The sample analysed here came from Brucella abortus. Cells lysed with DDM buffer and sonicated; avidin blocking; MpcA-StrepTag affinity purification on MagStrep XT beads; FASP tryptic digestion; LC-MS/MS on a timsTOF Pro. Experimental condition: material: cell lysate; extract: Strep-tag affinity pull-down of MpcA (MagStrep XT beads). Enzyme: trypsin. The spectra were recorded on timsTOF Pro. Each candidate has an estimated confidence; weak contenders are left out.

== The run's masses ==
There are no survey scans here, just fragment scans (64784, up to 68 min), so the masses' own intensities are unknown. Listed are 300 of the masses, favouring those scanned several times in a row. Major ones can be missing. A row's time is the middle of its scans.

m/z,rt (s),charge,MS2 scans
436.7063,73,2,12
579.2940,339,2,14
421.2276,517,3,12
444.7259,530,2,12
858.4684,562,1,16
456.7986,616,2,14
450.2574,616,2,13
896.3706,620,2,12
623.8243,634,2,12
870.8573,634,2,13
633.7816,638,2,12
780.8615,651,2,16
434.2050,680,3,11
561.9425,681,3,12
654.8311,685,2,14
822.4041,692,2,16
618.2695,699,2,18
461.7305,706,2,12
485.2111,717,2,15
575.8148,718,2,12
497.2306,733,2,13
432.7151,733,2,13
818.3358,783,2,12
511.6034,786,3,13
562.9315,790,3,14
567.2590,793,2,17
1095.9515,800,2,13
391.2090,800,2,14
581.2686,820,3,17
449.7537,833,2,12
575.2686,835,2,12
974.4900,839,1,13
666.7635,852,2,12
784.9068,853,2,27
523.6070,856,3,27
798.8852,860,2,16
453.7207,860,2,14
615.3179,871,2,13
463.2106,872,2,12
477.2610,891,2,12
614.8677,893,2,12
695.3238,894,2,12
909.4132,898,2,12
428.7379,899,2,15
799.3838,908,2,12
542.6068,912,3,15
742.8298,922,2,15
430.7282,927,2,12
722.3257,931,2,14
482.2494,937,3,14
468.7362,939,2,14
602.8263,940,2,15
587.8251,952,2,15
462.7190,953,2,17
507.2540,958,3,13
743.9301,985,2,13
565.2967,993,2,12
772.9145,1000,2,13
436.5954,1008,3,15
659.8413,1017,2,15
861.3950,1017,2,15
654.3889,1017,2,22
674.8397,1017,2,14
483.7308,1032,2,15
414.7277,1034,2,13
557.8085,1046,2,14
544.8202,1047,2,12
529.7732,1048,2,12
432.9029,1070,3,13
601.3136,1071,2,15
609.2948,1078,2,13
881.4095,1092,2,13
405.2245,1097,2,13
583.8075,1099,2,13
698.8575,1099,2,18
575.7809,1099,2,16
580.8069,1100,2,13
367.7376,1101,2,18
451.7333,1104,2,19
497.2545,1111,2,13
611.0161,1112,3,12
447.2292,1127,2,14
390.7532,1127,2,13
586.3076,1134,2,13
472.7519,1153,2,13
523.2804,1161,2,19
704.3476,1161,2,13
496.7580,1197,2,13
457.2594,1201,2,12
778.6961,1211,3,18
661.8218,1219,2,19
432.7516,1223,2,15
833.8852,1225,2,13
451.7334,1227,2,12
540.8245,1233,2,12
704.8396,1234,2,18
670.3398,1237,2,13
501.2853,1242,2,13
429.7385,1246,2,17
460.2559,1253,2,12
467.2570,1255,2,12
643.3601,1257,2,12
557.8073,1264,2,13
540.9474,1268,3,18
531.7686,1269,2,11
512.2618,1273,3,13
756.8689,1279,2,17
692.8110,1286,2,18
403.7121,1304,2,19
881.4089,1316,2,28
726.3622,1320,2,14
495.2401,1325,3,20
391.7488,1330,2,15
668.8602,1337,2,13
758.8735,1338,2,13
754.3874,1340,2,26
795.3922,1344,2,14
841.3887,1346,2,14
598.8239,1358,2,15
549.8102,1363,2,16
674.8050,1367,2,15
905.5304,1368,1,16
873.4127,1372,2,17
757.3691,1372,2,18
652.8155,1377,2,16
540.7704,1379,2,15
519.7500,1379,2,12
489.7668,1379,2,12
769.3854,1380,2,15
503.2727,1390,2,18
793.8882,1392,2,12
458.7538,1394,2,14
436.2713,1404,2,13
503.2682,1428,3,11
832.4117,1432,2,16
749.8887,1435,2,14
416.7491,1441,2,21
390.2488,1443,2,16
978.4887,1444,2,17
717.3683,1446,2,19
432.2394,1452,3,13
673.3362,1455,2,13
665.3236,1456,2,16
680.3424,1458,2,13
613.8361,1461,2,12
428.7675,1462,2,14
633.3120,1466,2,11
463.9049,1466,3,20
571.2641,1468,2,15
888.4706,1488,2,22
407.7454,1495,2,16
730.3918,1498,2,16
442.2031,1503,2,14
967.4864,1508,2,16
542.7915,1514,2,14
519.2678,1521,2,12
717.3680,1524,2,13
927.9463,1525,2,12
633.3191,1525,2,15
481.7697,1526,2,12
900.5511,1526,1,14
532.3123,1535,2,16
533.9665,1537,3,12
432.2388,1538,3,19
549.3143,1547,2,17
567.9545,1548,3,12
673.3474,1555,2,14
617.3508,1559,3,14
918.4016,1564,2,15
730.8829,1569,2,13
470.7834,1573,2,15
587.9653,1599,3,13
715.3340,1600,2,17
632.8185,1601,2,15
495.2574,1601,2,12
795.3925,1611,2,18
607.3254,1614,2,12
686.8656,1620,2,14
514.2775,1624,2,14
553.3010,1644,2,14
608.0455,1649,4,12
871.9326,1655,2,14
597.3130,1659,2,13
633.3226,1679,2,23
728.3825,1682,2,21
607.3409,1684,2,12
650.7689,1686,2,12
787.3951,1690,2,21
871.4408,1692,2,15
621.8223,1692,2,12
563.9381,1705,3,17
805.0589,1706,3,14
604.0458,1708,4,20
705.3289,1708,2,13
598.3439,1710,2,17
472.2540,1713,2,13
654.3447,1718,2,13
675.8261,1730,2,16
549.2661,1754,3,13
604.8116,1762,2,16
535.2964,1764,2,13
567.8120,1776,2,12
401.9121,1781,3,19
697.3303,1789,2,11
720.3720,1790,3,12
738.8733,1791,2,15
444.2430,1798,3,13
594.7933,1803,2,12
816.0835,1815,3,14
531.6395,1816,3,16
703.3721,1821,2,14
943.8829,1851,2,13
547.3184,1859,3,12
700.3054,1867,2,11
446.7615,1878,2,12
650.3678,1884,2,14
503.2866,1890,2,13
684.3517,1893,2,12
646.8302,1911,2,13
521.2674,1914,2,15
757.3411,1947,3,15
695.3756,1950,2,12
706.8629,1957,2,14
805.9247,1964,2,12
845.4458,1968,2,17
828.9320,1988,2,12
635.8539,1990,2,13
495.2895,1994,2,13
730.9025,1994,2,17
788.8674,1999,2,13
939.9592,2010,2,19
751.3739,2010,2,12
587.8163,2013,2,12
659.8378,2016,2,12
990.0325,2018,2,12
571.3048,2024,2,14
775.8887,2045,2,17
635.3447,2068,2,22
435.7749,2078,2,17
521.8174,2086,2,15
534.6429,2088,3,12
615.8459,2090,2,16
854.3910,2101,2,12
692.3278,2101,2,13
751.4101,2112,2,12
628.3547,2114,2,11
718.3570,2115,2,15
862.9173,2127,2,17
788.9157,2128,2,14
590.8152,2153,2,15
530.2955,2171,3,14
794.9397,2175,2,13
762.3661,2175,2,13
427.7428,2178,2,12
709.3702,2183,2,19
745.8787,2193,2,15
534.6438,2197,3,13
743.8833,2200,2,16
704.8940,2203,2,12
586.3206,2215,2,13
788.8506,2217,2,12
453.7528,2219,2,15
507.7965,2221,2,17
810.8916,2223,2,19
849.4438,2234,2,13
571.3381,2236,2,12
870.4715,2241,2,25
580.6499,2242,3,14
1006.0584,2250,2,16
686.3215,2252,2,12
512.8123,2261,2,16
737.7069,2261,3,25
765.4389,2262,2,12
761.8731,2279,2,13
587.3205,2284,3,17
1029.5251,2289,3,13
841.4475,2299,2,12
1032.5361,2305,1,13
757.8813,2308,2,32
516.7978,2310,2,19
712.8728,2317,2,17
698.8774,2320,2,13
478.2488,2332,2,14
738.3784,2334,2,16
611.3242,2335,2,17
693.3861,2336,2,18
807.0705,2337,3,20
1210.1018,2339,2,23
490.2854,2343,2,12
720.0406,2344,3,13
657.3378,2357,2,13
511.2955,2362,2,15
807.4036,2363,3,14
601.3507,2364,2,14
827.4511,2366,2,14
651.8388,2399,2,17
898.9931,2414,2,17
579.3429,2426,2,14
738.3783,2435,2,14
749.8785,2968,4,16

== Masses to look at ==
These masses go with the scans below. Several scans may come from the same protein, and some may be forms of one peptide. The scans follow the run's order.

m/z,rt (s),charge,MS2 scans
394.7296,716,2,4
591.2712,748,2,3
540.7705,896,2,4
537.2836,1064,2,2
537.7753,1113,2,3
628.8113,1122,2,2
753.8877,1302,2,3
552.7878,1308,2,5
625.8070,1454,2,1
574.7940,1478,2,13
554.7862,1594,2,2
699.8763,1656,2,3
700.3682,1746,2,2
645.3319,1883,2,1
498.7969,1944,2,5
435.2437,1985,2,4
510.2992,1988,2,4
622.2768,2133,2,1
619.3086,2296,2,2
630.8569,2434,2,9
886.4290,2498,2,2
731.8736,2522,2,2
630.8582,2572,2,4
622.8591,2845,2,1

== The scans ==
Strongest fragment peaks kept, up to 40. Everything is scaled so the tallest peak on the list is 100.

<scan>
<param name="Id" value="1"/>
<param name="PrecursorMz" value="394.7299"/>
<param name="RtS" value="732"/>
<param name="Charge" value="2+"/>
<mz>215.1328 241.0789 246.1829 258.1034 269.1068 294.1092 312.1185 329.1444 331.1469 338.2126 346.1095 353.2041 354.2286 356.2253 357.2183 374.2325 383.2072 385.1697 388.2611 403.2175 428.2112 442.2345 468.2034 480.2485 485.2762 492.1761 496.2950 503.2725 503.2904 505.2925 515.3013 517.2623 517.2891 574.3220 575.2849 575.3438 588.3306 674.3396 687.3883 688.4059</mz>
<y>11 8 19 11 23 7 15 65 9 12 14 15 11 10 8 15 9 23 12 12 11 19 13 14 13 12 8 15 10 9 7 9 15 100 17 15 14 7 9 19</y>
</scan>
Likeliest peptide: TLAEQVK [likely, 70%]
Source protein: DUF945 domain-containing protein (BruAb1_0769, Q57DZ7), if the peptide is right
Annotation:
246.1829,y2
329.1444,internal AEQ
357.2183,y3-NH3
374.2325,y3
428.2112,internal AEQV
485.2762,y4-H2O
503.2904,y4
574.3220,y5

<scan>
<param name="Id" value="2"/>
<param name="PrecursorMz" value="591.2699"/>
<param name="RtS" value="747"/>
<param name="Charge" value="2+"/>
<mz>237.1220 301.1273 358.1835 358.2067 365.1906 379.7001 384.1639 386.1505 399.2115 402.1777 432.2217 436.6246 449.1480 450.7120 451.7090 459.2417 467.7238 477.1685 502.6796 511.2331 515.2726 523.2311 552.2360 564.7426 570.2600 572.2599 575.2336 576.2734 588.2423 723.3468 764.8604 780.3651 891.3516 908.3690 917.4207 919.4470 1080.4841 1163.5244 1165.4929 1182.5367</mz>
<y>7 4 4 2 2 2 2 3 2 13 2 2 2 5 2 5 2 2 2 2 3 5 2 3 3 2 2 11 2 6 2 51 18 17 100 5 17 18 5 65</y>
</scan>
Likeliest peptide: TYHGFGQTDR [near certain, 99%]
Source protein: Bacterial surface antigen (D15) domain-containing protein (BruAb1_0048, Q57FW8)
Annotation:
237.1220,a2
301.1273,internal YH
384.1639,b3-H2O
402.1777,b3
576.2734,y5
723.3468,y6
780.3651,y7
917.4207,y8
1080.4841,y9

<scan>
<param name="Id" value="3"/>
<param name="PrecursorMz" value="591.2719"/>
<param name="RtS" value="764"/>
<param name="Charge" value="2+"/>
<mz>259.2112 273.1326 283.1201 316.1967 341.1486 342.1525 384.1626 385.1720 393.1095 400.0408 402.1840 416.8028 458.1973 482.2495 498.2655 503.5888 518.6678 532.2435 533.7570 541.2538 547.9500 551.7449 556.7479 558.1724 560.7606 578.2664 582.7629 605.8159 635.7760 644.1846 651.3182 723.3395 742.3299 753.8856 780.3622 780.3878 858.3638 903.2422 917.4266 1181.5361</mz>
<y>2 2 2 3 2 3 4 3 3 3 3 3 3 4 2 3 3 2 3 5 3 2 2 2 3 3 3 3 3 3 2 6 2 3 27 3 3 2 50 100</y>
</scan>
Same precursor as scan 2 and at about the same time. Shared peaks include that scan's b3, y6, y7 and y8.
Likeliest peptide: TYHGFGQTDR [very likely, 90%]
Source protein: Bacterial surface antigen (D15) domain-containing protein (BruAb1_0048, Q57FW8)
Annotation:
384.1626,b3-H2O
402.1840,b3
532.2435,y9-NH3^2
582.7629,precursor-NH3^2
723.3395,y6
780.3622,y7
917.4266,y8
1181.5361,precursor

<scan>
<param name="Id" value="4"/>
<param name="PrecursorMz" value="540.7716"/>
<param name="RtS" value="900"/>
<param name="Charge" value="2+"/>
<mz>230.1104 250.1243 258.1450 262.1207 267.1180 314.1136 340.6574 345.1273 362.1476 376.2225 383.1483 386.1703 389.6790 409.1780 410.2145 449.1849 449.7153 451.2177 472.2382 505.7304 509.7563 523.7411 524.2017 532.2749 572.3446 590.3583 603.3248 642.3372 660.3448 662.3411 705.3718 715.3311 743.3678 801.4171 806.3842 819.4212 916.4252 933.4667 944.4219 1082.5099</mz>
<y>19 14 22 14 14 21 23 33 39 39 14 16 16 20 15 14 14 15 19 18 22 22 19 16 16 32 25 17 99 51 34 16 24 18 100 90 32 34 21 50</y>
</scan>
Likeliest peptide: FNNDTLTQK [near certain, 99%]
Source protein: DUF945 domain-containing protein (BruAb1_0769, Q57DZ7)
Annotation:
258.1450,y2-NH3
262.1207,b2
376.2225,y3
410.2145,y7^2
572.3446,y5-H2O
590.3583,y5
705.3718,y6
801.4171,y7-H2O
819.4212,y7
916.4252,b8-H2O
933.4667,y8

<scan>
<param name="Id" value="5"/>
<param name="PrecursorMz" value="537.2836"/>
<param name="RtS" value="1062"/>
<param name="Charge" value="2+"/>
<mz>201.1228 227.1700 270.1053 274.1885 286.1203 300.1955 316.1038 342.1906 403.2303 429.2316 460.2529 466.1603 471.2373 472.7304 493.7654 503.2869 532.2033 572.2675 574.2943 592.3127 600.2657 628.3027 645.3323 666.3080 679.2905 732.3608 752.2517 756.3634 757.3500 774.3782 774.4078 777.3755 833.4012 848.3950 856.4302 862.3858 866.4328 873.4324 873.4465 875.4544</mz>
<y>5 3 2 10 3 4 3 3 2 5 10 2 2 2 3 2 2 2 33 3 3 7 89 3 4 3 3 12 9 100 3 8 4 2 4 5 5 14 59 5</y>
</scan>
Likeliest peptide: SLVEANGEVR [near certain, 99%]
Source protein: Bacterial surface antigen (D15) domain-containing protein (BruAb1_0048, Q57FW8)
Annotation:
201.1228,b2
274.1885,y2
300.1955,b3
403.2303,y3
429.2316,b4
460.2529,y4
493.7654,y9^2
574.2943,y5
628.3027,y6-NH3
645.3323,y6
756.3634,y7-H2O
757.3500,y7-NH3
774.3782,y7
856.4302,y8-NH3
873.4465,y8

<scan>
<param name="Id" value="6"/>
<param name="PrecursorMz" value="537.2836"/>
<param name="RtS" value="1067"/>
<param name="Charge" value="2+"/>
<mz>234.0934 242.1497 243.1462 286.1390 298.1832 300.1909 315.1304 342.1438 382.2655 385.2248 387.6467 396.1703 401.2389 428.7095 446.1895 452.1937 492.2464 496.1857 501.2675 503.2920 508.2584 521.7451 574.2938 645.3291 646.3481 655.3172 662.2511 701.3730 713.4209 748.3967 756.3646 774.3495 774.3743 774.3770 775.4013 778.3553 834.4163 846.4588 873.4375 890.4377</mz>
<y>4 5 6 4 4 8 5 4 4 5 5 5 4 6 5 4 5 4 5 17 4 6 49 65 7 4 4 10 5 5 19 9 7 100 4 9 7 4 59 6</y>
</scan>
The same precursor as scan 5 and at about the same time. Shared peaks include scan 5's b3, y5, y6, y7 and y8.
Likeliest peptide: SLVEANGEVR [very likely, 90%]
Source protein: Bacterial surface antigen (D15) domain-containing protein (BruAb1_0048, Q57FW8)
Annotation:
286.1390,internal GEV
300.1909,b3
315.1304,internal EAN
428.7095,y8-NH3^2
574.2938,y5
645.3291,y6
756.3646,y7-H2O
774.3743,y7
873.4375,y8

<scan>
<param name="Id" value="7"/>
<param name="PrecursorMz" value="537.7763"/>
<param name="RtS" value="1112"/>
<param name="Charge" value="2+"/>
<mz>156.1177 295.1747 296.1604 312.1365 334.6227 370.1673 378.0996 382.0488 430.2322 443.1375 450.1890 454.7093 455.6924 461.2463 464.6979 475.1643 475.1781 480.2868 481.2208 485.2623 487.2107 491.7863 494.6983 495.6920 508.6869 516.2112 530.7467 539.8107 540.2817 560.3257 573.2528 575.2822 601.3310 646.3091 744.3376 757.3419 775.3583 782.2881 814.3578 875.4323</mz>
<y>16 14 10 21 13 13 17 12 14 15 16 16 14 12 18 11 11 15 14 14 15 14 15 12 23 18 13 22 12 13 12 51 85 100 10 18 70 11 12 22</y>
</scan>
Compared with scan 5, the neutral mass is about 0.99 Da heavier. Moved by the same mass: scan 5's y5 to 575.2822, y6 to 646.3091, y7 to 775.3583.
Likeliest peptide: SLVEAN(deam)GEVR [toss-up, 55%]
Source protein: Bacterial surface antigen (D15) domain-containing protein (BruAb1_0048, Q57FW8), if the peptide is right
Annotation:
485.2623,y9-H2O^2
575.2822,y5
646.3091,y6
757.3419,y7-H2O
775.3583,y7

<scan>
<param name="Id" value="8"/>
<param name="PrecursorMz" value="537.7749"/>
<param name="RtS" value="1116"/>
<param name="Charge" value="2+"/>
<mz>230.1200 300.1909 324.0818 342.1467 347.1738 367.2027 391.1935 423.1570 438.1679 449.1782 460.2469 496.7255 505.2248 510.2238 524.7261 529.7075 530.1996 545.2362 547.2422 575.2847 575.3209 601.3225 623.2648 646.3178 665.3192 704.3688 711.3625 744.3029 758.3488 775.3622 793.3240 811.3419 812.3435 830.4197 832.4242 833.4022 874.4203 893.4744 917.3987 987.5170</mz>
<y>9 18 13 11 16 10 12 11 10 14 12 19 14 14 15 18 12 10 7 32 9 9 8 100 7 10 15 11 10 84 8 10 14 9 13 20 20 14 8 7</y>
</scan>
Compared with scan 5, this peptide measures about 0.98 Da heavier. Recurring here: scan 5's b3 and y4. Shifted by that mass: that scan's y5 to 575.2847, y6 to 646.3178, y7 to 775.3622, y8 to 874.4203.
Likeliest peptide: SLVEAN(deam)GEVR [near certain, 98%]
Source protein: Bacterial surface antigen (D15) domain-containing protein (BruAb1_0048, Q57FW8)
Annotation:
300.1909,b3
460.2469,y4
575.2847,y5
646.3178,y6
775.3622,y7
874.4203,y8
987.5170,y9

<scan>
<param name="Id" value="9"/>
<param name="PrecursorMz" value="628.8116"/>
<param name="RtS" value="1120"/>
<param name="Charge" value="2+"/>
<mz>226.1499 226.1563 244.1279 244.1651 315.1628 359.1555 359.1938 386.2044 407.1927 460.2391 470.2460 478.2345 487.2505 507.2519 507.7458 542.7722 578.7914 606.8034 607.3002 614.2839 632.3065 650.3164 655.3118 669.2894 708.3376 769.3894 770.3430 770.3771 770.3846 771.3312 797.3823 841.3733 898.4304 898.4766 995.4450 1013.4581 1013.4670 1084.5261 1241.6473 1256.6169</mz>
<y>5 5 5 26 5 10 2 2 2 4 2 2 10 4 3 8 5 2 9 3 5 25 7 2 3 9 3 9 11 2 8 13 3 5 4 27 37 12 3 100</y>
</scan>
Likeliest peptide: TAADKYFTDPK [near certain, 99%]
Source protein: DUF945 domain-containing protein (BruAb1_0769, Q57DZ7)
Annotation:
226.1563,y2-H2O
244.1279,b3
244.1651,y2
359.1555,b4
359.1938,y3
386.2044,internal AADK
407.1927,internal DKY
460.2391,y4
487.2505,b5
507.2519,y8^2
542.7722,y9^2
607.3002,y5
632.3065,b6-H2O
650.3164,b6
769.3894,a7
770.3771,y6
797.3823,b7
898.4304,b8
898.4766,y7
995.4450,b9-H2O
1013.4581,b9
1084.5261,y9
1256.6169,precursor

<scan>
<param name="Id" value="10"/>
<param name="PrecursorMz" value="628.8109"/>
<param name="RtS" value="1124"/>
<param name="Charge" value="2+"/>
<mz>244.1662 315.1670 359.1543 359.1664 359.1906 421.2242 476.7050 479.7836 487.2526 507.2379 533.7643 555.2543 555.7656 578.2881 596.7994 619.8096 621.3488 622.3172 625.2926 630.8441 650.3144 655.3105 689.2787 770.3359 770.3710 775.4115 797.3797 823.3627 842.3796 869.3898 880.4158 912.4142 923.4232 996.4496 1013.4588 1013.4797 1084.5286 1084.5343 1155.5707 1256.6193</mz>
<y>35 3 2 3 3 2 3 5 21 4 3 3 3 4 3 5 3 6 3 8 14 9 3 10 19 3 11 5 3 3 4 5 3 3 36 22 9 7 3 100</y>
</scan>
Same precursor as scan 9 and at about the same time. Shared peaks include scan 9's b5, b6, b7, b9, y2, y3, y6 and y9.
Likeliest peptide: TAADKYFTDPK [near certain, 99%]
Source protein: DUF945 domain-containing protein (BruAb1_0769, Q57DZ7)
Annotation:
244.1662,y2
315.1670,internal ADK
359.1543,b4
359.1906,y3
487.2526,b5
507.2379,b9^2
533.7643,y9-H2O^2
555.7656,b10^2
578.2881,y10^2
619.8096,precursor-H2O^2
622.3172,a6
650.3144,b6
770.3710,y6
797.3797,b7
880.4158,b8-H2O
1013.4588,b9
1013.4797,y8
1084.5286,y9
1155.5707,y10
1256.6193,precursor

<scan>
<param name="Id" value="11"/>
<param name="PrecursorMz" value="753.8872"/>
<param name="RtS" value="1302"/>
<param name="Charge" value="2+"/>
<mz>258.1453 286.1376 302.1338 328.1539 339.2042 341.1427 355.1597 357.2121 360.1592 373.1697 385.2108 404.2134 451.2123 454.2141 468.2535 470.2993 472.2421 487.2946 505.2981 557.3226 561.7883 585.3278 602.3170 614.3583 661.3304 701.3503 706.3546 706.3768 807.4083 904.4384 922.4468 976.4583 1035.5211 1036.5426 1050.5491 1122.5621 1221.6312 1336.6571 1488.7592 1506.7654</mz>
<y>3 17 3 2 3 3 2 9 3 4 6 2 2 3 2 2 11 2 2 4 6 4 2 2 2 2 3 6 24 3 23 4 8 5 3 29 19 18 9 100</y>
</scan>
Likeliest peptide: GIDVSLDTSNKTEK [near certain, 99%]
Source protein: DUF945 domain-containing protein (BruAb1_0769, Q57DZ7)
Annotation:
258.1453,a3
286.1376,b3
302.1338,internal DVS
357.2121,a4
385.2108,b4
404.2134,y7^2
472.2421,b5
487.2946,y4-H2O
505.2981,y4
561.7883,y10^2
585.3278,b6
602.3170,y5-NH3
706.3768,y6
807.4083,y7
904.4384,y8-H2O
922.4468,y8
1035.5211,y9
1122.5621,y10
1221.6312,y11
1336.6571,y12
1506.7654,precursor

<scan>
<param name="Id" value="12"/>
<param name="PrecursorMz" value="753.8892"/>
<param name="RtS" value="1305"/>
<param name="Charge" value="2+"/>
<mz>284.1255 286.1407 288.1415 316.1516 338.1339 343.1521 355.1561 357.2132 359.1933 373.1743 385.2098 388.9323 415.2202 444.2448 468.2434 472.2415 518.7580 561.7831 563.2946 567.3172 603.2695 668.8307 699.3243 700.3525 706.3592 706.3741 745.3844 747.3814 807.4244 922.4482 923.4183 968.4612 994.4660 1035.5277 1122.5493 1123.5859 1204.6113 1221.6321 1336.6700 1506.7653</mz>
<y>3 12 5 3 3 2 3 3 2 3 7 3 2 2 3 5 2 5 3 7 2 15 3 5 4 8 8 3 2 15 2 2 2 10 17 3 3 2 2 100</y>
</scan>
Same precursor as scan 11 and at about the same time. The peaks in common include that scan's y6, y7, y8, y9, y10, y10^2, y11 and y12.
Likeliest peptide: GIDVSLDTSNKTEK [near certain, 99%]
Source protein: DUF945 domain-containing protein (BruAb1_0769, Q57DZ7)
Annotation:
286.1407,b3
316.1516,internal SLD
357.2132,a4
359.1933,y3-H2O
385.2098,b4
415.2202,internal IDVS
444.2448,a5
472.2415,b5
561.7831,y10^2
567.3172,b6-H2O
668.8307,y12^2
700.3525,b7
706.3741,y6
745.3844,precursor-NH3^2
807.4244,y7
922.4482,y8
1035.5277,y9
1122.5493,y10
1204.6113,y11-NH3
1221.6321,y11
1336.6700,y12
1506.7653,precursor

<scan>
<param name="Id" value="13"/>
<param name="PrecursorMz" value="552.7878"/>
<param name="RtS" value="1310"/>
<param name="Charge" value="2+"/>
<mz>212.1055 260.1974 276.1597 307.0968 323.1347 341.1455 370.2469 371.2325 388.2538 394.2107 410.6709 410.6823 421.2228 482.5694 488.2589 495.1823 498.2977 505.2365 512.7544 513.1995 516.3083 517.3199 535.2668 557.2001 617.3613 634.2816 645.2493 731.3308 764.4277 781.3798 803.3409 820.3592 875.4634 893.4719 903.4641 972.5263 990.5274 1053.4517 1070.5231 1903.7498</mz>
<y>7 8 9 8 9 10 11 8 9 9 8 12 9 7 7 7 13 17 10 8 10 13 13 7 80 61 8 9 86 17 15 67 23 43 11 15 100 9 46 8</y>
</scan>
Likeliest peptide: NPEFTQQLK [near certain, 99%]
Source protein: DUF945 domain-containing protein (BruAb1_0769, Q57DZ7)
Annotation:
212.1055,b2
260.1974,y2
323.1347,b3-H2O
341.1455,b3
370.2469,y3-H2O
371.2325,y3-NH3
388.2538,y3
505.2365,internal FTQQ
516.3083,y4
617.3613,y5
731.3308,internal PEFTQQ
764.4277,y6
875.4634,y7-H2O
893.4719,y7
972.5263,y8-H2O
990.5274,y8

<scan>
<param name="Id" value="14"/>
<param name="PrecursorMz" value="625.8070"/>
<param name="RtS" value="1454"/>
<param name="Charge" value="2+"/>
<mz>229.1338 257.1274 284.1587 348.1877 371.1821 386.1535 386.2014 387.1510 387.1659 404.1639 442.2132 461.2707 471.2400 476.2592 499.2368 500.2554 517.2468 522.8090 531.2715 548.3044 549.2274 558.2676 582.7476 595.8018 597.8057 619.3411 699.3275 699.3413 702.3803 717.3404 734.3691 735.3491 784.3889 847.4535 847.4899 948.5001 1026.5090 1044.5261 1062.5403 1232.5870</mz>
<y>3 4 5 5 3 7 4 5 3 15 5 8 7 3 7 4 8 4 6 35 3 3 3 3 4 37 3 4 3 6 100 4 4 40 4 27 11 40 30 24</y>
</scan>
Likeliest peptide: GMNTLDASLNSK [near certain, 99%]
Source protein: DUF945 domain-containing protein (BruAb1_0769, Q57DZ7)
Annotation:
348.1877,y3
386.1535,b4-H2O
386.2014,internal ASLN
404.1639,b4
461.2707,y4
499.2368,b5-H2O
517.2468,b5
548.3044,y5
619.3411,y6
717.3404,y7-NH3
734.3691,y7
847.4535,y8
948.5001,y9
1044.5261,y10-H2O
1062.5403,y10

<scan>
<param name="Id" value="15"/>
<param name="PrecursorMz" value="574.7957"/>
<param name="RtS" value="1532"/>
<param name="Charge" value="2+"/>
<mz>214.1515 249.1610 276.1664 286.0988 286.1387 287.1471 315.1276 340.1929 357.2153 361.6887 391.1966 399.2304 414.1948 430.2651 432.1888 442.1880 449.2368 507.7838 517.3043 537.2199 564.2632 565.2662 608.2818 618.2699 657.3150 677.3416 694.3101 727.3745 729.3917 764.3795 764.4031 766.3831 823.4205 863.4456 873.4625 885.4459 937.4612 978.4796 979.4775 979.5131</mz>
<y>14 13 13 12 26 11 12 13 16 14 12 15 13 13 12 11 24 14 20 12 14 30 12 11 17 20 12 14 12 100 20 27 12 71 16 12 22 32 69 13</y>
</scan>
Relative to scan 11, this peptide measures about 358.18 Da lighter. The peaks in common include scan 11's b3. Shifted by that mass: scan 11's y7 to 449.2368 (y4 here), y8 to 564.2632 (y5 here), y9 to 677.3416 (y6 here), y10 to 764.3795 (y7 here), y11 to 863.4456 (y8 here).
Likeliest peptide: GIDVSLDTSNK [near certain, 99%]
Source protein: DUF945 domain-containing protein (BruAb1_0769, Q57DZ7)
Annotation:
286.1387,b3
449.2368,y4
564.2632,y5
677.3416,y6
764.3795,y7
863.4456,y8
978.4796,y9

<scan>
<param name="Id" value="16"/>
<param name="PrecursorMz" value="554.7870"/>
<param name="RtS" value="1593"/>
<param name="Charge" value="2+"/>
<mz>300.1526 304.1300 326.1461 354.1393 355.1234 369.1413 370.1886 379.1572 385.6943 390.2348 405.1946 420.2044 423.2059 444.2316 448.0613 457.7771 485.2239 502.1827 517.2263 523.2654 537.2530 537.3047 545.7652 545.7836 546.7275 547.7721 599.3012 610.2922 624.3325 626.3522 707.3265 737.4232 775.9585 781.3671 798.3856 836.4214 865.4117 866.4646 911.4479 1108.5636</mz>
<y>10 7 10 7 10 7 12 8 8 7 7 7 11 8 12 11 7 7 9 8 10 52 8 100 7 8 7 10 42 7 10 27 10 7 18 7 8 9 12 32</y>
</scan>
Likeliest peptide: QGGELSFSGVK [near certain, 99%]
Source protein: DUF945 domain-containing protein (BruAb1_0769, Q57DZ7)
Annotation:
354.1393,b4-H2O
355.1234,b4-NH3
390.2348,y4
537.3047,y5
545.7836,precursor-H2O^2
624.3325,y6
737.4232,y7
866.4646,y8
1108.5636,precursor

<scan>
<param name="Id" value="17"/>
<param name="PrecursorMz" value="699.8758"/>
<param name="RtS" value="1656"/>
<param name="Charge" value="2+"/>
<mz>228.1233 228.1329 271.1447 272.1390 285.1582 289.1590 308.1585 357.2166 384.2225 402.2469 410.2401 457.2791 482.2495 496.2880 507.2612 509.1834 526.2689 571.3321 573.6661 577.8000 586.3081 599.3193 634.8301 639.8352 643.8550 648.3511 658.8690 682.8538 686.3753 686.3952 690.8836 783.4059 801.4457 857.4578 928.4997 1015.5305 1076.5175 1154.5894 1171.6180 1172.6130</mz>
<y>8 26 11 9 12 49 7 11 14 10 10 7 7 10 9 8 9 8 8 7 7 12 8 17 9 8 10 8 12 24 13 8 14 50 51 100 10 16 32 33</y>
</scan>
Likeliest peptide: NIGVSAGNGNIIGGR [near certain, 99%]
Source protein: Bacterial surface antigen (D15) domain-containing protein (BruAb1_0048, Q57FW8)
Annotation:
228.1329,b2
272.1390,y3-NH3
285.1582,b3
289.1590,y3
384.2225,b4
402.2469,y4
577.8000,y13-NH3^2
586.3081,y13^2
599.3193,b7
686.3952,y7
690.8836,precursor-H2O^2
783.4059,y8-NH3
857.4578,y9
928.4997,y10
1015.5305,y11
1154.5894,y13-NH3
1171.6180,y13
1172.6130,y13+i

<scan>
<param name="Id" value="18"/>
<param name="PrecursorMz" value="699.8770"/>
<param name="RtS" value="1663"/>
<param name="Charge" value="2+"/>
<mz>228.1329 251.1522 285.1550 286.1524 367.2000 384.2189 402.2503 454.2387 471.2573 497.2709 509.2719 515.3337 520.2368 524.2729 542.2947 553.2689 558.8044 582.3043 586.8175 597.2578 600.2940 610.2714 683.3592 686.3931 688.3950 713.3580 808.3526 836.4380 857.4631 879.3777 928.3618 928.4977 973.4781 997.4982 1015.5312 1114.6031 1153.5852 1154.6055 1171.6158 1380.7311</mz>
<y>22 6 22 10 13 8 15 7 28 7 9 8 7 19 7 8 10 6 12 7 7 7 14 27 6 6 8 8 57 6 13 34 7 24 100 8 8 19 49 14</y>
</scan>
The same precursor as scan 17 and at about the same time. Recurring here: scan 17's b3, b4, y4, y7, y9, y10, y11 and y13.
Likeliest peptide: NIGVSAGNGNIIGGR [near certain, 99%]
Source protein: Bacterial surface antigen (D15) domain-containing protein (BruAb1_0048, Q57FW8)
Annotation:
228.1329,b2
285.1550,b3
367.2000,b4-NH3
384.2189,b4
402.2503,y4
454.2387,b5-NH3
471.2573,b5
515.3337,y5
524.2729,b6-H2O
542.2947,b6
686.3931,y7
713.3580,b8
857.4631,y9
928.4977,y10
997.4982,b11
1015.5312,y11
1114.6031,y12
1153.5852,y13-H2O
1154.6055,y13-NH3
1171.6158,y13

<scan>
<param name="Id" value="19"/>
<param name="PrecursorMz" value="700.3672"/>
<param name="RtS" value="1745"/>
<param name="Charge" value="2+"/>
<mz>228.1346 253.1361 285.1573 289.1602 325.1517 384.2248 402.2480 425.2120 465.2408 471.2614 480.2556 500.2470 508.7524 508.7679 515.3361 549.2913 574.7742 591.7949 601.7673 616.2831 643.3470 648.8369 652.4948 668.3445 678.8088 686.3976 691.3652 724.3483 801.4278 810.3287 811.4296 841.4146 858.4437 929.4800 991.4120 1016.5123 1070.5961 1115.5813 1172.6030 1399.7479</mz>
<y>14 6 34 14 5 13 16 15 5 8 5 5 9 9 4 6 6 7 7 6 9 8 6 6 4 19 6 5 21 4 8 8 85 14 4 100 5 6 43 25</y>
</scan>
Against scan 18, this peptide measures about 0.98 Da heavier. Shared peaks include that scan's b2, b3, b4, b5, y4, y5 and y7. Moved by the same mass: that scan's y9 to 858.4437, y10 to 929.4800, y11 to 1016.5123, y12 to 1115.5813, y13 to 1172.6030.
Likeliest peptide: NIGVSAGN(deam)GNIIGGR [near certain, 98%]
Source protein: Bacterial surface antigen (D15) domain-containing protein (BruAb1_0048, Q57FW8)
Annotation:
228.1346,b2
285.1573,b3
289.1602,y3
384.2248,b4
402.2480,y4
465.2408,y10^2
471.2614,b5
500.2470,y11-NH3^2
508.7524,y11^2
515.3361,y5
549.2913,y12-H2O^2
643.3470,y14^2
686.3976,y7
691.3652,precursor-H2O^2
801.4278,y8
841.4146,y9-NH3
858.4437,y9
929.4800,y10
1016.5123,y11
1115.5813,y12
1172.6030,y13

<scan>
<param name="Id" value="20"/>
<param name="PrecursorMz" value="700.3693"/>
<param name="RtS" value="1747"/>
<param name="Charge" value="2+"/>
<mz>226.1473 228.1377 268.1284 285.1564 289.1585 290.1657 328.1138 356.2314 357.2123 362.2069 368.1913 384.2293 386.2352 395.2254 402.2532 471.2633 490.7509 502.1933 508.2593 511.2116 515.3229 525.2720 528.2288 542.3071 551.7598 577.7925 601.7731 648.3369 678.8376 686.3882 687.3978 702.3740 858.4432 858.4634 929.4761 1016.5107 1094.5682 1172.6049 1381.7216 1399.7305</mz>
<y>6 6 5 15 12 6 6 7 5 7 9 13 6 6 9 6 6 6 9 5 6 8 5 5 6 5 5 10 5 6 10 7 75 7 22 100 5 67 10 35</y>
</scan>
Same precursor as scan 19 and at about the same time. Shared peaks include that scan's y3, y4, y5, y7, y9, y10, y11 and y13.
Likeliest peptide: NIGVSAGN(deam)GNIIGGR [very likely, 95%]
Source protein: Bacterial surface antigen (D15) domain-containing protein (BruAb1_0048, Q57FW8)
Annotation:
228.1377,b2
268.1284,b3-NH3
285.1564,b3
289.1585,y3
356.2314,a4
357.2123,internal IGVS
384.2293,b4
402.2532,y4
471.2633,b5
515.3229,y5
525.2720,b6-NH3
577.7925,y13-H2O^2
686.3882,y7
858.4432,y9
929.4761,y10
1016.5107,y11
1094.5682,b12-NH3
1172.6049,y13
1399.7305,precursor

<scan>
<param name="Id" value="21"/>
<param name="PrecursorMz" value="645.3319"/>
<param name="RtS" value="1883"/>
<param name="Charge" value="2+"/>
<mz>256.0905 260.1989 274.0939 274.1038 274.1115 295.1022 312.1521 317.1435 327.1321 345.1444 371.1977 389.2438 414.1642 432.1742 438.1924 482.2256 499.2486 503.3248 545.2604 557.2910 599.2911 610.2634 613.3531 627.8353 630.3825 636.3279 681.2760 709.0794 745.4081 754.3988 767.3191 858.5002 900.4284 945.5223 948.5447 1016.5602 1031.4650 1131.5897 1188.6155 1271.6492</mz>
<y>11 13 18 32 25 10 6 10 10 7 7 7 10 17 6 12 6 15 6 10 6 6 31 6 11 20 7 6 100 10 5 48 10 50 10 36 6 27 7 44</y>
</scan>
Likeliest peptide: TGDASLDQLEIK [near certain, 99%]
Source protein: DUF945 domain-containing protein (BruAb1_0769, Q57DZ7)
Annotation:
256.0905,b3-H2O
260.1989,y2
274.1038,b3
327.1321,b4-H2O
345.1444,b4
389.2438,y3
414.1642,b5-H2O
432.1742,b5
545.2604,b6
557.2910,y10-H2O^2
613.3531,y5-NH3
630.3825,y5
636.3279,precursor-H2O^2
745.4081,y6
858.5002,y7
945.5223,y8
1016.5602,y9
1131.5897,y10
1188.6155,y11

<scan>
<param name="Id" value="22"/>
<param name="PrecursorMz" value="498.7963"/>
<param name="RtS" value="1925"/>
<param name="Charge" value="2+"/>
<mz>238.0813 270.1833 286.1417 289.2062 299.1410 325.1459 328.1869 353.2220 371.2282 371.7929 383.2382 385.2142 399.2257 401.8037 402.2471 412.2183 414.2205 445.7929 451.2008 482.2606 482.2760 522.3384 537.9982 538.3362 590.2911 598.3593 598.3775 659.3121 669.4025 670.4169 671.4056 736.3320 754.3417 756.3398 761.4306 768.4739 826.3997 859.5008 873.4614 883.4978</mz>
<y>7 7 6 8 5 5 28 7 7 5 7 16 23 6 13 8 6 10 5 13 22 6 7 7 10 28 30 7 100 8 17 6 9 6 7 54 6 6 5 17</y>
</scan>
Likeliest peptide: LDVAVPLNR [near certain, 99%]
Source protein: Bacterial surface antigen (D15) domain-containing protein (BruAb1_0048, Q57FW8)
Annotation:
270.1833,internal VAV
286.1417,internal DVA
328.1869,b3
371.2282,a4
385.2142,y3-NH3
399.2257,b4
402.2471,y3
482.2760,y4-NH3
598.3593,y5
669.4025,y6
768.4739,y7
883.4978,y8

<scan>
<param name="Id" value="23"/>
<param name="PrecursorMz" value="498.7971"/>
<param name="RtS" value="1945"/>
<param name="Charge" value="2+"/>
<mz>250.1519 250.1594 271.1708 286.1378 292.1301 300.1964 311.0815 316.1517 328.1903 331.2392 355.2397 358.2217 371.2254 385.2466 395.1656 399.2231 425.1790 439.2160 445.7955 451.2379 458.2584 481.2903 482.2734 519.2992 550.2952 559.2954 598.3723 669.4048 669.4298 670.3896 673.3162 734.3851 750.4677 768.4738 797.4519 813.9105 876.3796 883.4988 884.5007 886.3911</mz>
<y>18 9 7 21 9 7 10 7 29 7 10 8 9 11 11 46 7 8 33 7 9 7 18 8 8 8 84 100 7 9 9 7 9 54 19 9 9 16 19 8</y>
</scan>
Same precursor as scan 22 and at about the same time. Recurring here: that scan's b3, b4, y5, y6, y7 and y8.
Likeliest peptide: LDVAVPLNR [near certain, 99%]
Source protein: Bacterial surface antigen (D15) domain-containing protein (BruAb1_0048, Q57FW8)
Annotation:
250.1519,y4^2
286.1378,internal DVA
300.1964,a3
328.1903,b3
399.2231,b4
481.2903,y4-H2O
482.2734,y4-NH3
598.3723,y5
669.4048,y6
768.4738,y7
883.4988,y8

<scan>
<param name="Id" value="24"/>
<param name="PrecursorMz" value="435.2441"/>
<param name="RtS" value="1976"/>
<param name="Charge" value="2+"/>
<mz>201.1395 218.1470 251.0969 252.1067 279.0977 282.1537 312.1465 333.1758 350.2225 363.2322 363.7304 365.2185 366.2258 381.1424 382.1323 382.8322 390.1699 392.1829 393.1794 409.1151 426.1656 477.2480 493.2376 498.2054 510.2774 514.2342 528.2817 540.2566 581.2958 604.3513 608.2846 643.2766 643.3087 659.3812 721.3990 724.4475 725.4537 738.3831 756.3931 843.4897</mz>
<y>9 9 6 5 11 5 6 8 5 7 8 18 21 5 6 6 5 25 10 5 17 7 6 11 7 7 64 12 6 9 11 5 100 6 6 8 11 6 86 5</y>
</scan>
Likeliest peptide: LLDYFAK [near certain, 99%]
Source protein: DUF945 domain-containing protein (BruAb1_0769, Q57DZ7)
Annotation:
218.1470,y2
279.0977,internal DY
365.2185,y3
392.1829,internal LDY
426.1656,internal DYF
528.2817,y4
643.3087,y5
738.3831,y6-H2O
756.3931,y6

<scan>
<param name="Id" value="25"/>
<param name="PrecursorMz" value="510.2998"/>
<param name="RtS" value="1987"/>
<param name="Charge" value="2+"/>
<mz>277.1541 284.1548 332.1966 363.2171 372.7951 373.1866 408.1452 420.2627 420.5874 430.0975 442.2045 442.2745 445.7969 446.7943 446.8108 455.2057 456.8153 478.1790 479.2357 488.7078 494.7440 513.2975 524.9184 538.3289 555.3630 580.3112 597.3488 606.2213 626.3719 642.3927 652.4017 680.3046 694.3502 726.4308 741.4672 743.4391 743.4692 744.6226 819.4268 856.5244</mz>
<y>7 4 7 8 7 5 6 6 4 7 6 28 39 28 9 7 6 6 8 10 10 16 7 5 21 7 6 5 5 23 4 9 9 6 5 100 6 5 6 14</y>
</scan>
Likeliest peptide: YLTSLGPIR [near certain, 99%]
Source protein: Bacterial surface antigen (D15) domain-containing protein (BruAb1_0048, Q57FW8)
Annotation:
277.1541,b2
363.2171,y7-H2O^2
442.2745,y4
538.3289,y5-NH3
555.3630,y5
642.3927,y6
743.4391,y7
856.5244,y8

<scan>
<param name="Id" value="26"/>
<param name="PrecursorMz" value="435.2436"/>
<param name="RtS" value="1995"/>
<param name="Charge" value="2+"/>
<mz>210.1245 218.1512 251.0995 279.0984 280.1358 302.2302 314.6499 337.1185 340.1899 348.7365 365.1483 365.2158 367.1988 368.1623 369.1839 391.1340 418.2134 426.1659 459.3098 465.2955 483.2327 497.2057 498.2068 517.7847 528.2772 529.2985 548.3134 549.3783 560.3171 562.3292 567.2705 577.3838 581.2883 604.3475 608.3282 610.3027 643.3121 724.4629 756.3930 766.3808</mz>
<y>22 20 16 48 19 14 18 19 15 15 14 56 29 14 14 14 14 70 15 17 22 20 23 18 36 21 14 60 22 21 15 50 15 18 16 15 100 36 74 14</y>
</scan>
The same precursor as scan 24 and at about the same time. The peaks in common include scan 24's y2, y3, y4, y5 and y6.
Likeliest peptide: LLDYFAK [near certain, 99%]
Source protein: DUF945 domain-containing protein (BruAb1_0769, Q57DZ7)
Annotation:
218.1512,y2
365.2158,y3
426.1659,internal DYF
497.2057,internal DYFA
528.2772,y4
643.3121,y5
756.3930,y6

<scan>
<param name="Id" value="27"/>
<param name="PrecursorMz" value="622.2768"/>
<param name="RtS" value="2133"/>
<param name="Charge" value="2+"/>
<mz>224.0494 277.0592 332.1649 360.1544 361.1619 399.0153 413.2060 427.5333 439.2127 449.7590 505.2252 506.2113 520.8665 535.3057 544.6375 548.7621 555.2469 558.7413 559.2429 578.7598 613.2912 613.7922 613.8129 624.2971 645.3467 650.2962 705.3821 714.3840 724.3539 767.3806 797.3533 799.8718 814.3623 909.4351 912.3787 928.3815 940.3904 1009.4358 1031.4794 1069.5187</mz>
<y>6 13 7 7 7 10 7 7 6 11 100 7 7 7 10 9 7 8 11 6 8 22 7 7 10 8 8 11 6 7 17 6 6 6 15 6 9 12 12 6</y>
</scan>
Likeliest peptide: SFPDFSEQMR [near certain, 99%]
Source protein: Bacterial surface antigen (D15) domain-containing protein (BruAb1_0048, Q57FW8)
Annotation:
332.1649,b3
360.1544,internal FPD
505.2252,y8^2
578.7598,y9^2
650.2962,y5
797.3533,y6
912.3787,y7
1009.4358,y8

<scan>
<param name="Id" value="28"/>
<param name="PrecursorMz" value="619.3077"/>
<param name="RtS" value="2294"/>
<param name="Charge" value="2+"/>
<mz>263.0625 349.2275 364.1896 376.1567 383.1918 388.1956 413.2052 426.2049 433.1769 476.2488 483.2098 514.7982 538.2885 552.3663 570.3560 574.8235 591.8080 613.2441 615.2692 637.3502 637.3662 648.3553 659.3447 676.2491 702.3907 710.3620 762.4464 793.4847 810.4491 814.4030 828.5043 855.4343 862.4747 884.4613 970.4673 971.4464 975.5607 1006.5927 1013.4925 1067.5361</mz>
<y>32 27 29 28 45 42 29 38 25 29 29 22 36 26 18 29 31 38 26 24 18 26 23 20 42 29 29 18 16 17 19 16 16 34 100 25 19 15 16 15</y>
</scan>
Likeliest peptide: GPLDSMVLYDK [very likely, 90%]
Source protein: DUF945 domain-containing protein (BruAb1_0769, Q57DZ7)
Annotation:
383.1918,b4
538.2885,y4
637.3502,y5
855.4343,y7
970.4673,y8

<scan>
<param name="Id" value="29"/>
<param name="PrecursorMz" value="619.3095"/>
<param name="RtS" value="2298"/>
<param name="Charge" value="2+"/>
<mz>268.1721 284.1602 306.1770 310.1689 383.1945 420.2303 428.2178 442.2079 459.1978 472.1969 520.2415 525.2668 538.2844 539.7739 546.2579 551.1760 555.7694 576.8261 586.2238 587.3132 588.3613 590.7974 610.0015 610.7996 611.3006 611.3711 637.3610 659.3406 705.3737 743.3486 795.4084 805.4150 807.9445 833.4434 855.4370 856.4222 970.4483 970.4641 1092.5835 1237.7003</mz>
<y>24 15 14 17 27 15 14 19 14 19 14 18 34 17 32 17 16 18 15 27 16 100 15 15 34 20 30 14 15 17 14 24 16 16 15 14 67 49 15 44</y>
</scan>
The same precursor as scan 28 and at about the same time. Shared peaks include scan 28's b4, y4, y5, y7 and y8.
Likeliest peptide: GPLDSMVLYDK [near certain, 99%]
Source protein: DUF945 domain-containing protein (BruAb1_0769, Q57DZ7)
Annotation:
383.1945,b4
428.2178,y7^2
538.2844,y4
590.7974,y10^2
610.7996,precursor-NH3^2
637.3610,y5
795.4084,b8-H2O
855.4370,y7
970.4483,y8

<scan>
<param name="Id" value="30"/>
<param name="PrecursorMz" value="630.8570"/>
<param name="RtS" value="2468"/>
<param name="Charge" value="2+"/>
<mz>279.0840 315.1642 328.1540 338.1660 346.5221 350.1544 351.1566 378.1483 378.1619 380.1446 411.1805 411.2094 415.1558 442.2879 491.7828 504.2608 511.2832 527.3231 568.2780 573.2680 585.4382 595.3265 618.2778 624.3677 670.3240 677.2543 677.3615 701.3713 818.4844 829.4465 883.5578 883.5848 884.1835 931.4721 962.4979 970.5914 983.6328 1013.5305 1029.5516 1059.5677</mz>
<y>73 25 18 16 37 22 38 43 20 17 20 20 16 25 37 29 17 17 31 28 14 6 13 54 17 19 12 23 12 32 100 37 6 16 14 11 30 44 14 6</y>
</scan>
Likeliest peptide: M(ox)MVPLLATQLK [toss-up, 60%]; else MM(ox)VPLLATQLK [long shot, 30%]
These differ only in where the modification sits.
Source protein: DUF945 domain-containing protein (BruAb1_0769, Q57DZ7)
Annotation, taking the likeliest candidate:
279.0840,b2
350.1544,a3
378.1483,b3
442.2879,y8^2
624.3677,internal PLLATQ
701.3713,b6
883.5578,y8

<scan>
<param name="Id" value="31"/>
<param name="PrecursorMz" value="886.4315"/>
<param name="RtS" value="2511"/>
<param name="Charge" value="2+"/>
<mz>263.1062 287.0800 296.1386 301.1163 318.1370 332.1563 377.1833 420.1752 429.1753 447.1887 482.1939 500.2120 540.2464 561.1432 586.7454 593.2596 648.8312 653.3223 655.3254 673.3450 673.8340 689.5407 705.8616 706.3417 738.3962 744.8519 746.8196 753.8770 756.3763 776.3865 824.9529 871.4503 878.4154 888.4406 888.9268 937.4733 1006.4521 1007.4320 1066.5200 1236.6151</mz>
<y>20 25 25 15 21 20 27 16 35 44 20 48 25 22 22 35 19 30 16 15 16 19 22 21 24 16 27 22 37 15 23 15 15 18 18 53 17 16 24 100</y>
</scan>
Likeliest peptide: DFTTAGLEGNLLYDSR [near certain, 99%]
Source protein: Bacterial surface antigen (D15) domain-containing protein (BruAb1_0048, Q57FW8)
Annotation:
263.1062,b2
301.1163,internal EGN
377.1833,y3
447.1887,b4-H2O
540.2464,y4
593.2596,b6
653.3223,y5
706.3417,b7
937.4733,y8
1006.4521,b10
1066.5200,y9
1236.6151,y11

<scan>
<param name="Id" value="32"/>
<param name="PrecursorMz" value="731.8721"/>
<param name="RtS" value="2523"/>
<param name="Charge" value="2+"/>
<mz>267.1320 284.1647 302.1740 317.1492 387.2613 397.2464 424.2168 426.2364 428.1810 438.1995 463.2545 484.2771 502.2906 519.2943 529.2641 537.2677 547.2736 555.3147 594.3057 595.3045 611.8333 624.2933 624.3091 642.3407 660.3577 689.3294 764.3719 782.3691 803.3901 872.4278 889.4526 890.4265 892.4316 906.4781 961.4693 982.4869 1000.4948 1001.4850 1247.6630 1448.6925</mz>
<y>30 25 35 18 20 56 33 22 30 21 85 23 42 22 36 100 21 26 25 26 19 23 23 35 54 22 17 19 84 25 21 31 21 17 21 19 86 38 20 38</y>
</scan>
Likeliest peptide: SLTISASPDQPVTF [near certain, 99%]
Source protein: DUF945 domain-containing protein (BruAb1_0769, Q57DZ7)
Annotation:
267.1320,y2
284.1647,b3-H2O
302.1740,b3
397.2464,b4-H2O
426.2364,internal QPVT
428.1810,internal SPDQ
438.1995,internal PDQP
463.2545,y4
484.2771,b5-H2O
502.2906,b5
537.2677,internal PDQPV
555.3147,b6-H2O
642.3407,b7-H2O
660.3577,b7
803.3901,y7
872.4278,b9
890.4265,y8
961.4693,y9
982.4869,b10-H2O
1000.4948,b10

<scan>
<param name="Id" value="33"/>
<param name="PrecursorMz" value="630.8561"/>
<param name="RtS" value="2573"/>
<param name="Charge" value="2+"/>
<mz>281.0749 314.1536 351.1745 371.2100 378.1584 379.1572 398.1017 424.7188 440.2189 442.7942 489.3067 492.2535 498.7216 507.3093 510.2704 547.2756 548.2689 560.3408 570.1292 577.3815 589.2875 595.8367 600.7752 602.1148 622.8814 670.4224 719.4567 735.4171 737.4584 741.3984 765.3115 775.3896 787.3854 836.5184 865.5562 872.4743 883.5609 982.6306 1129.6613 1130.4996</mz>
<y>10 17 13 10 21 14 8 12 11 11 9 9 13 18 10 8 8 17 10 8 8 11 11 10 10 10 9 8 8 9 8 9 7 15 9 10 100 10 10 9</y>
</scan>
Likeliest peptide: MM(ox)VPLLATQLK [likely, 70%]; else M(ox)MVPLLATQLK [long shot, 30%]
These differ only in where the modification sits.
Source protein: DUF945 domain-containing protein (BruAb1_0769, Q57DZ7)
Annotation, taking the likeliest candidate:
314.1536,b3-CH4SO
378.1584,b3
489.3067,y4
560.3408,y5
865.5562,y8-H2O
883.5609,y8
982.6306,y9
1129.6613,y10

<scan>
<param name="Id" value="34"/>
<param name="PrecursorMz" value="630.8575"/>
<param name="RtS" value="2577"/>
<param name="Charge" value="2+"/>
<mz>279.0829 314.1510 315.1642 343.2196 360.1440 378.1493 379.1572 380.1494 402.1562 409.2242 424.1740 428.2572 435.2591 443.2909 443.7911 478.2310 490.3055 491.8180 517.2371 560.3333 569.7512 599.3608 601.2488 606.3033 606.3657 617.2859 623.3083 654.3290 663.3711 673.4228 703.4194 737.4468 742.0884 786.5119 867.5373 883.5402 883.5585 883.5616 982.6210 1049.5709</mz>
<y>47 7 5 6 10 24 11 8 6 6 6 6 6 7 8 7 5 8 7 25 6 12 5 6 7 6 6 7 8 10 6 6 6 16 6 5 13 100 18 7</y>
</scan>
Likeliest peptide: MM(ox)VPLLATQLK [likely, 70%]; else M(ox)MVPLLATQLK [long shot, 25%]
These differ only in where the modification sits.
Source protein: DUF945 domain-containing protein (BruAb1_0769, Q57DZ7)
Annotation, taking the likeliest candidate:
279.0829,b2
314.1510,b3-CH4SO
360.1440,b3-H2O
378.1493,b3
491.8180,y9^2
560.3333,y5
673.4228,y6
786.5119,y7
883.5616,y8
982.6210,y9

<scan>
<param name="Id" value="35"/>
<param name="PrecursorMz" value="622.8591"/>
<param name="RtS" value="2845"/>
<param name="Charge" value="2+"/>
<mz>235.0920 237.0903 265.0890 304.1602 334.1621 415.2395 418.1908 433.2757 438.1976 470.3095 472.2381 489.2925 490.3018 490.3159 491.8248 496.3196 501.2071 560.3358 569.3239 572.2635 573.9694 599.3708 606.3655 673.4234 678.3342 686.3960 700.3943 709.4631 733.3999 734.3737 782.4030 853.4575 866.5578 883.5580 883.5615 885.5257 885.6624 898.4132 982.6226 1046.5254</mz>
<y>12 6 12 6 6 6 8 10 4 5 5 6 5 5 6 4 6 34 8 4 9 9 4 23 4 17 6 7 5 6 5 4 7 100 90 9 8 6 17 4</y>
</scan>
Likeliest peptide: MMVPLLATQLK [very likely, 90%]
Source protein: DUF945 domain-containing protein (BruAb1_0769, Q57DZ7)
Annotation:
235.0920,a2
334.1621,a3
433.2757,y8-H2O^2
491.8248,y9^2
560.3358,y5
673.4234,y6
883.5615,y8
982.6226,y9

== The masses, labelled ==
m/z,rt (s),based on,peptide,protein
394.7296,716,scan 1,TLAEQVK (uncertain),"DUF945 domain-containing protein (Q57DZ7), if the peptide is right"
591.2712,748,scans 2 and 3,TYHGFGQTDR,Bacterial surface antigen (D15) domain-containing protein (Q57FW8)
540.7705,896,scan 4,FNNDTLTQK,DUF945 domain-containing protein (Q57DZ7)
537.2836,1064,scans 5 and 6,SLVEANGEVR,Bacterial surface antigen (D15) domain-containing protein (Q57FW8)
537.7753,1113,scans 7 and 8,SLVEAN(deam)GEVR,Bacterial surface antigen (D15) domain-containing protein (Q57FW8)
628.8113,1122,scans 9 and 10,TAADKYFTDPK,DUF945 domain-containing protein (Q57DZ7)
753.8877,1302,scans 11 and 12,GIDVSLDTSNKTEK,DUF945 domain-containing protein (Q57DZ7)
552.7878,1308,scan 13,NPEFTQQLK,DUF945 domain-containing protein (Q57DZ7)
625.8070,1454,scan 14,GMNTLDASLNSK,DUF945 domain-containing protein (Q57DZ7)
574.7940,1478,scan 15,GIDVSLDTSNK,DUF945 domain-containing protein (Q57DZ7)
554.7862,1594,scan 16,QGGELSFSGVK,DUF945 domain-containing protein (Q57DZ7)
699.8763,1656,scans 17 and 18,NIGVSAGNGNIIGGR,Bacterial surface antigen (D15) domain-containing protein (Q57FW8)
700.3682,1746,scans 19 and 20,NIGVSAGN(deam)GNIIGGR,Bacterial surface antigen (D15) domain-containing protein (Q57FW8)
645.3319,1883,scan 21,TGDASLDQLEIK,DUF945 domain-containing protein (Q57DZ7)
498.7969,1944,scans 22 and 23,LDVAVPLNR,Bacterial surface antigen (D15) domain-containing protein (Q57FW8)
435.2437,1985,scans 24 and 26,LLDYFAK,DUF945 domain-containing protein (Q57DZ7)
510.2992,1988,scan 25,YLTSLGPIR,Bacterial surface antigen (D15) domain-containing protein (Q57FW8)
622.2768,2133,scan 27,SFPDFSEQMR,Bacterial surface antigen (D15) domain-containing protein (Q57FW8)
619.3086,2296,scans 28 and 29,GPLDSMVLYDK,DUF945 domain-containing protein (Q57DZ7)
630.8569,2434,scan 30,M(ox)MVPLLATQLK (site uncertain),DUF945 domain-containing protein (Q57DZ7)
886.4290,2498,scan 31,DFTTAGLEGNLLYDSR,Bacterial surface antigen (D15) domain-containing protein (Q57FW8)
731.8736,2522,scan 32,SLTISASPDQPVTF,DUF945 domain-containing protein (Q57DZ7)
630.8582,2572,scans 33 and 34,MM(ox)VPLLATQLK (site uncertain),DUF945 domain-containing protein (Q57DZ7)
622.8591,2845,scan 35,MMVPLLATQLK,DUF945 domain-containing protein (Q57DZ7)

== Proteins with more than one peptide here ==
- Scans 2, 3, 5, 6, 8, 17, 18, 19, 20, 22, 23, 25, 27 and 31: 7 peptides of Bacterial surface antigen (D15) domain-containing protein (BruAb1_0048, Q57FW8). These scans cover residues 439-454, 491-500, 541-565, 587-596 and 605-622 of its 639 residues. Scan 7 may belong here too.
- Scans 4, 9, 10, 11, 12, 13, 14, 15, 16, 21, 24, 26, 28, 29, 30, 32, 33, 34 and 35: 12 peptides of DUF945 domain-containing protein (BruAb1_0769, Q57DZ7). These scans cover residues 47-57, 139-149, 169-182, 208-219, 226-237, 298-313 and 328-372 of its 398 residues. Scan 1 may belong here too.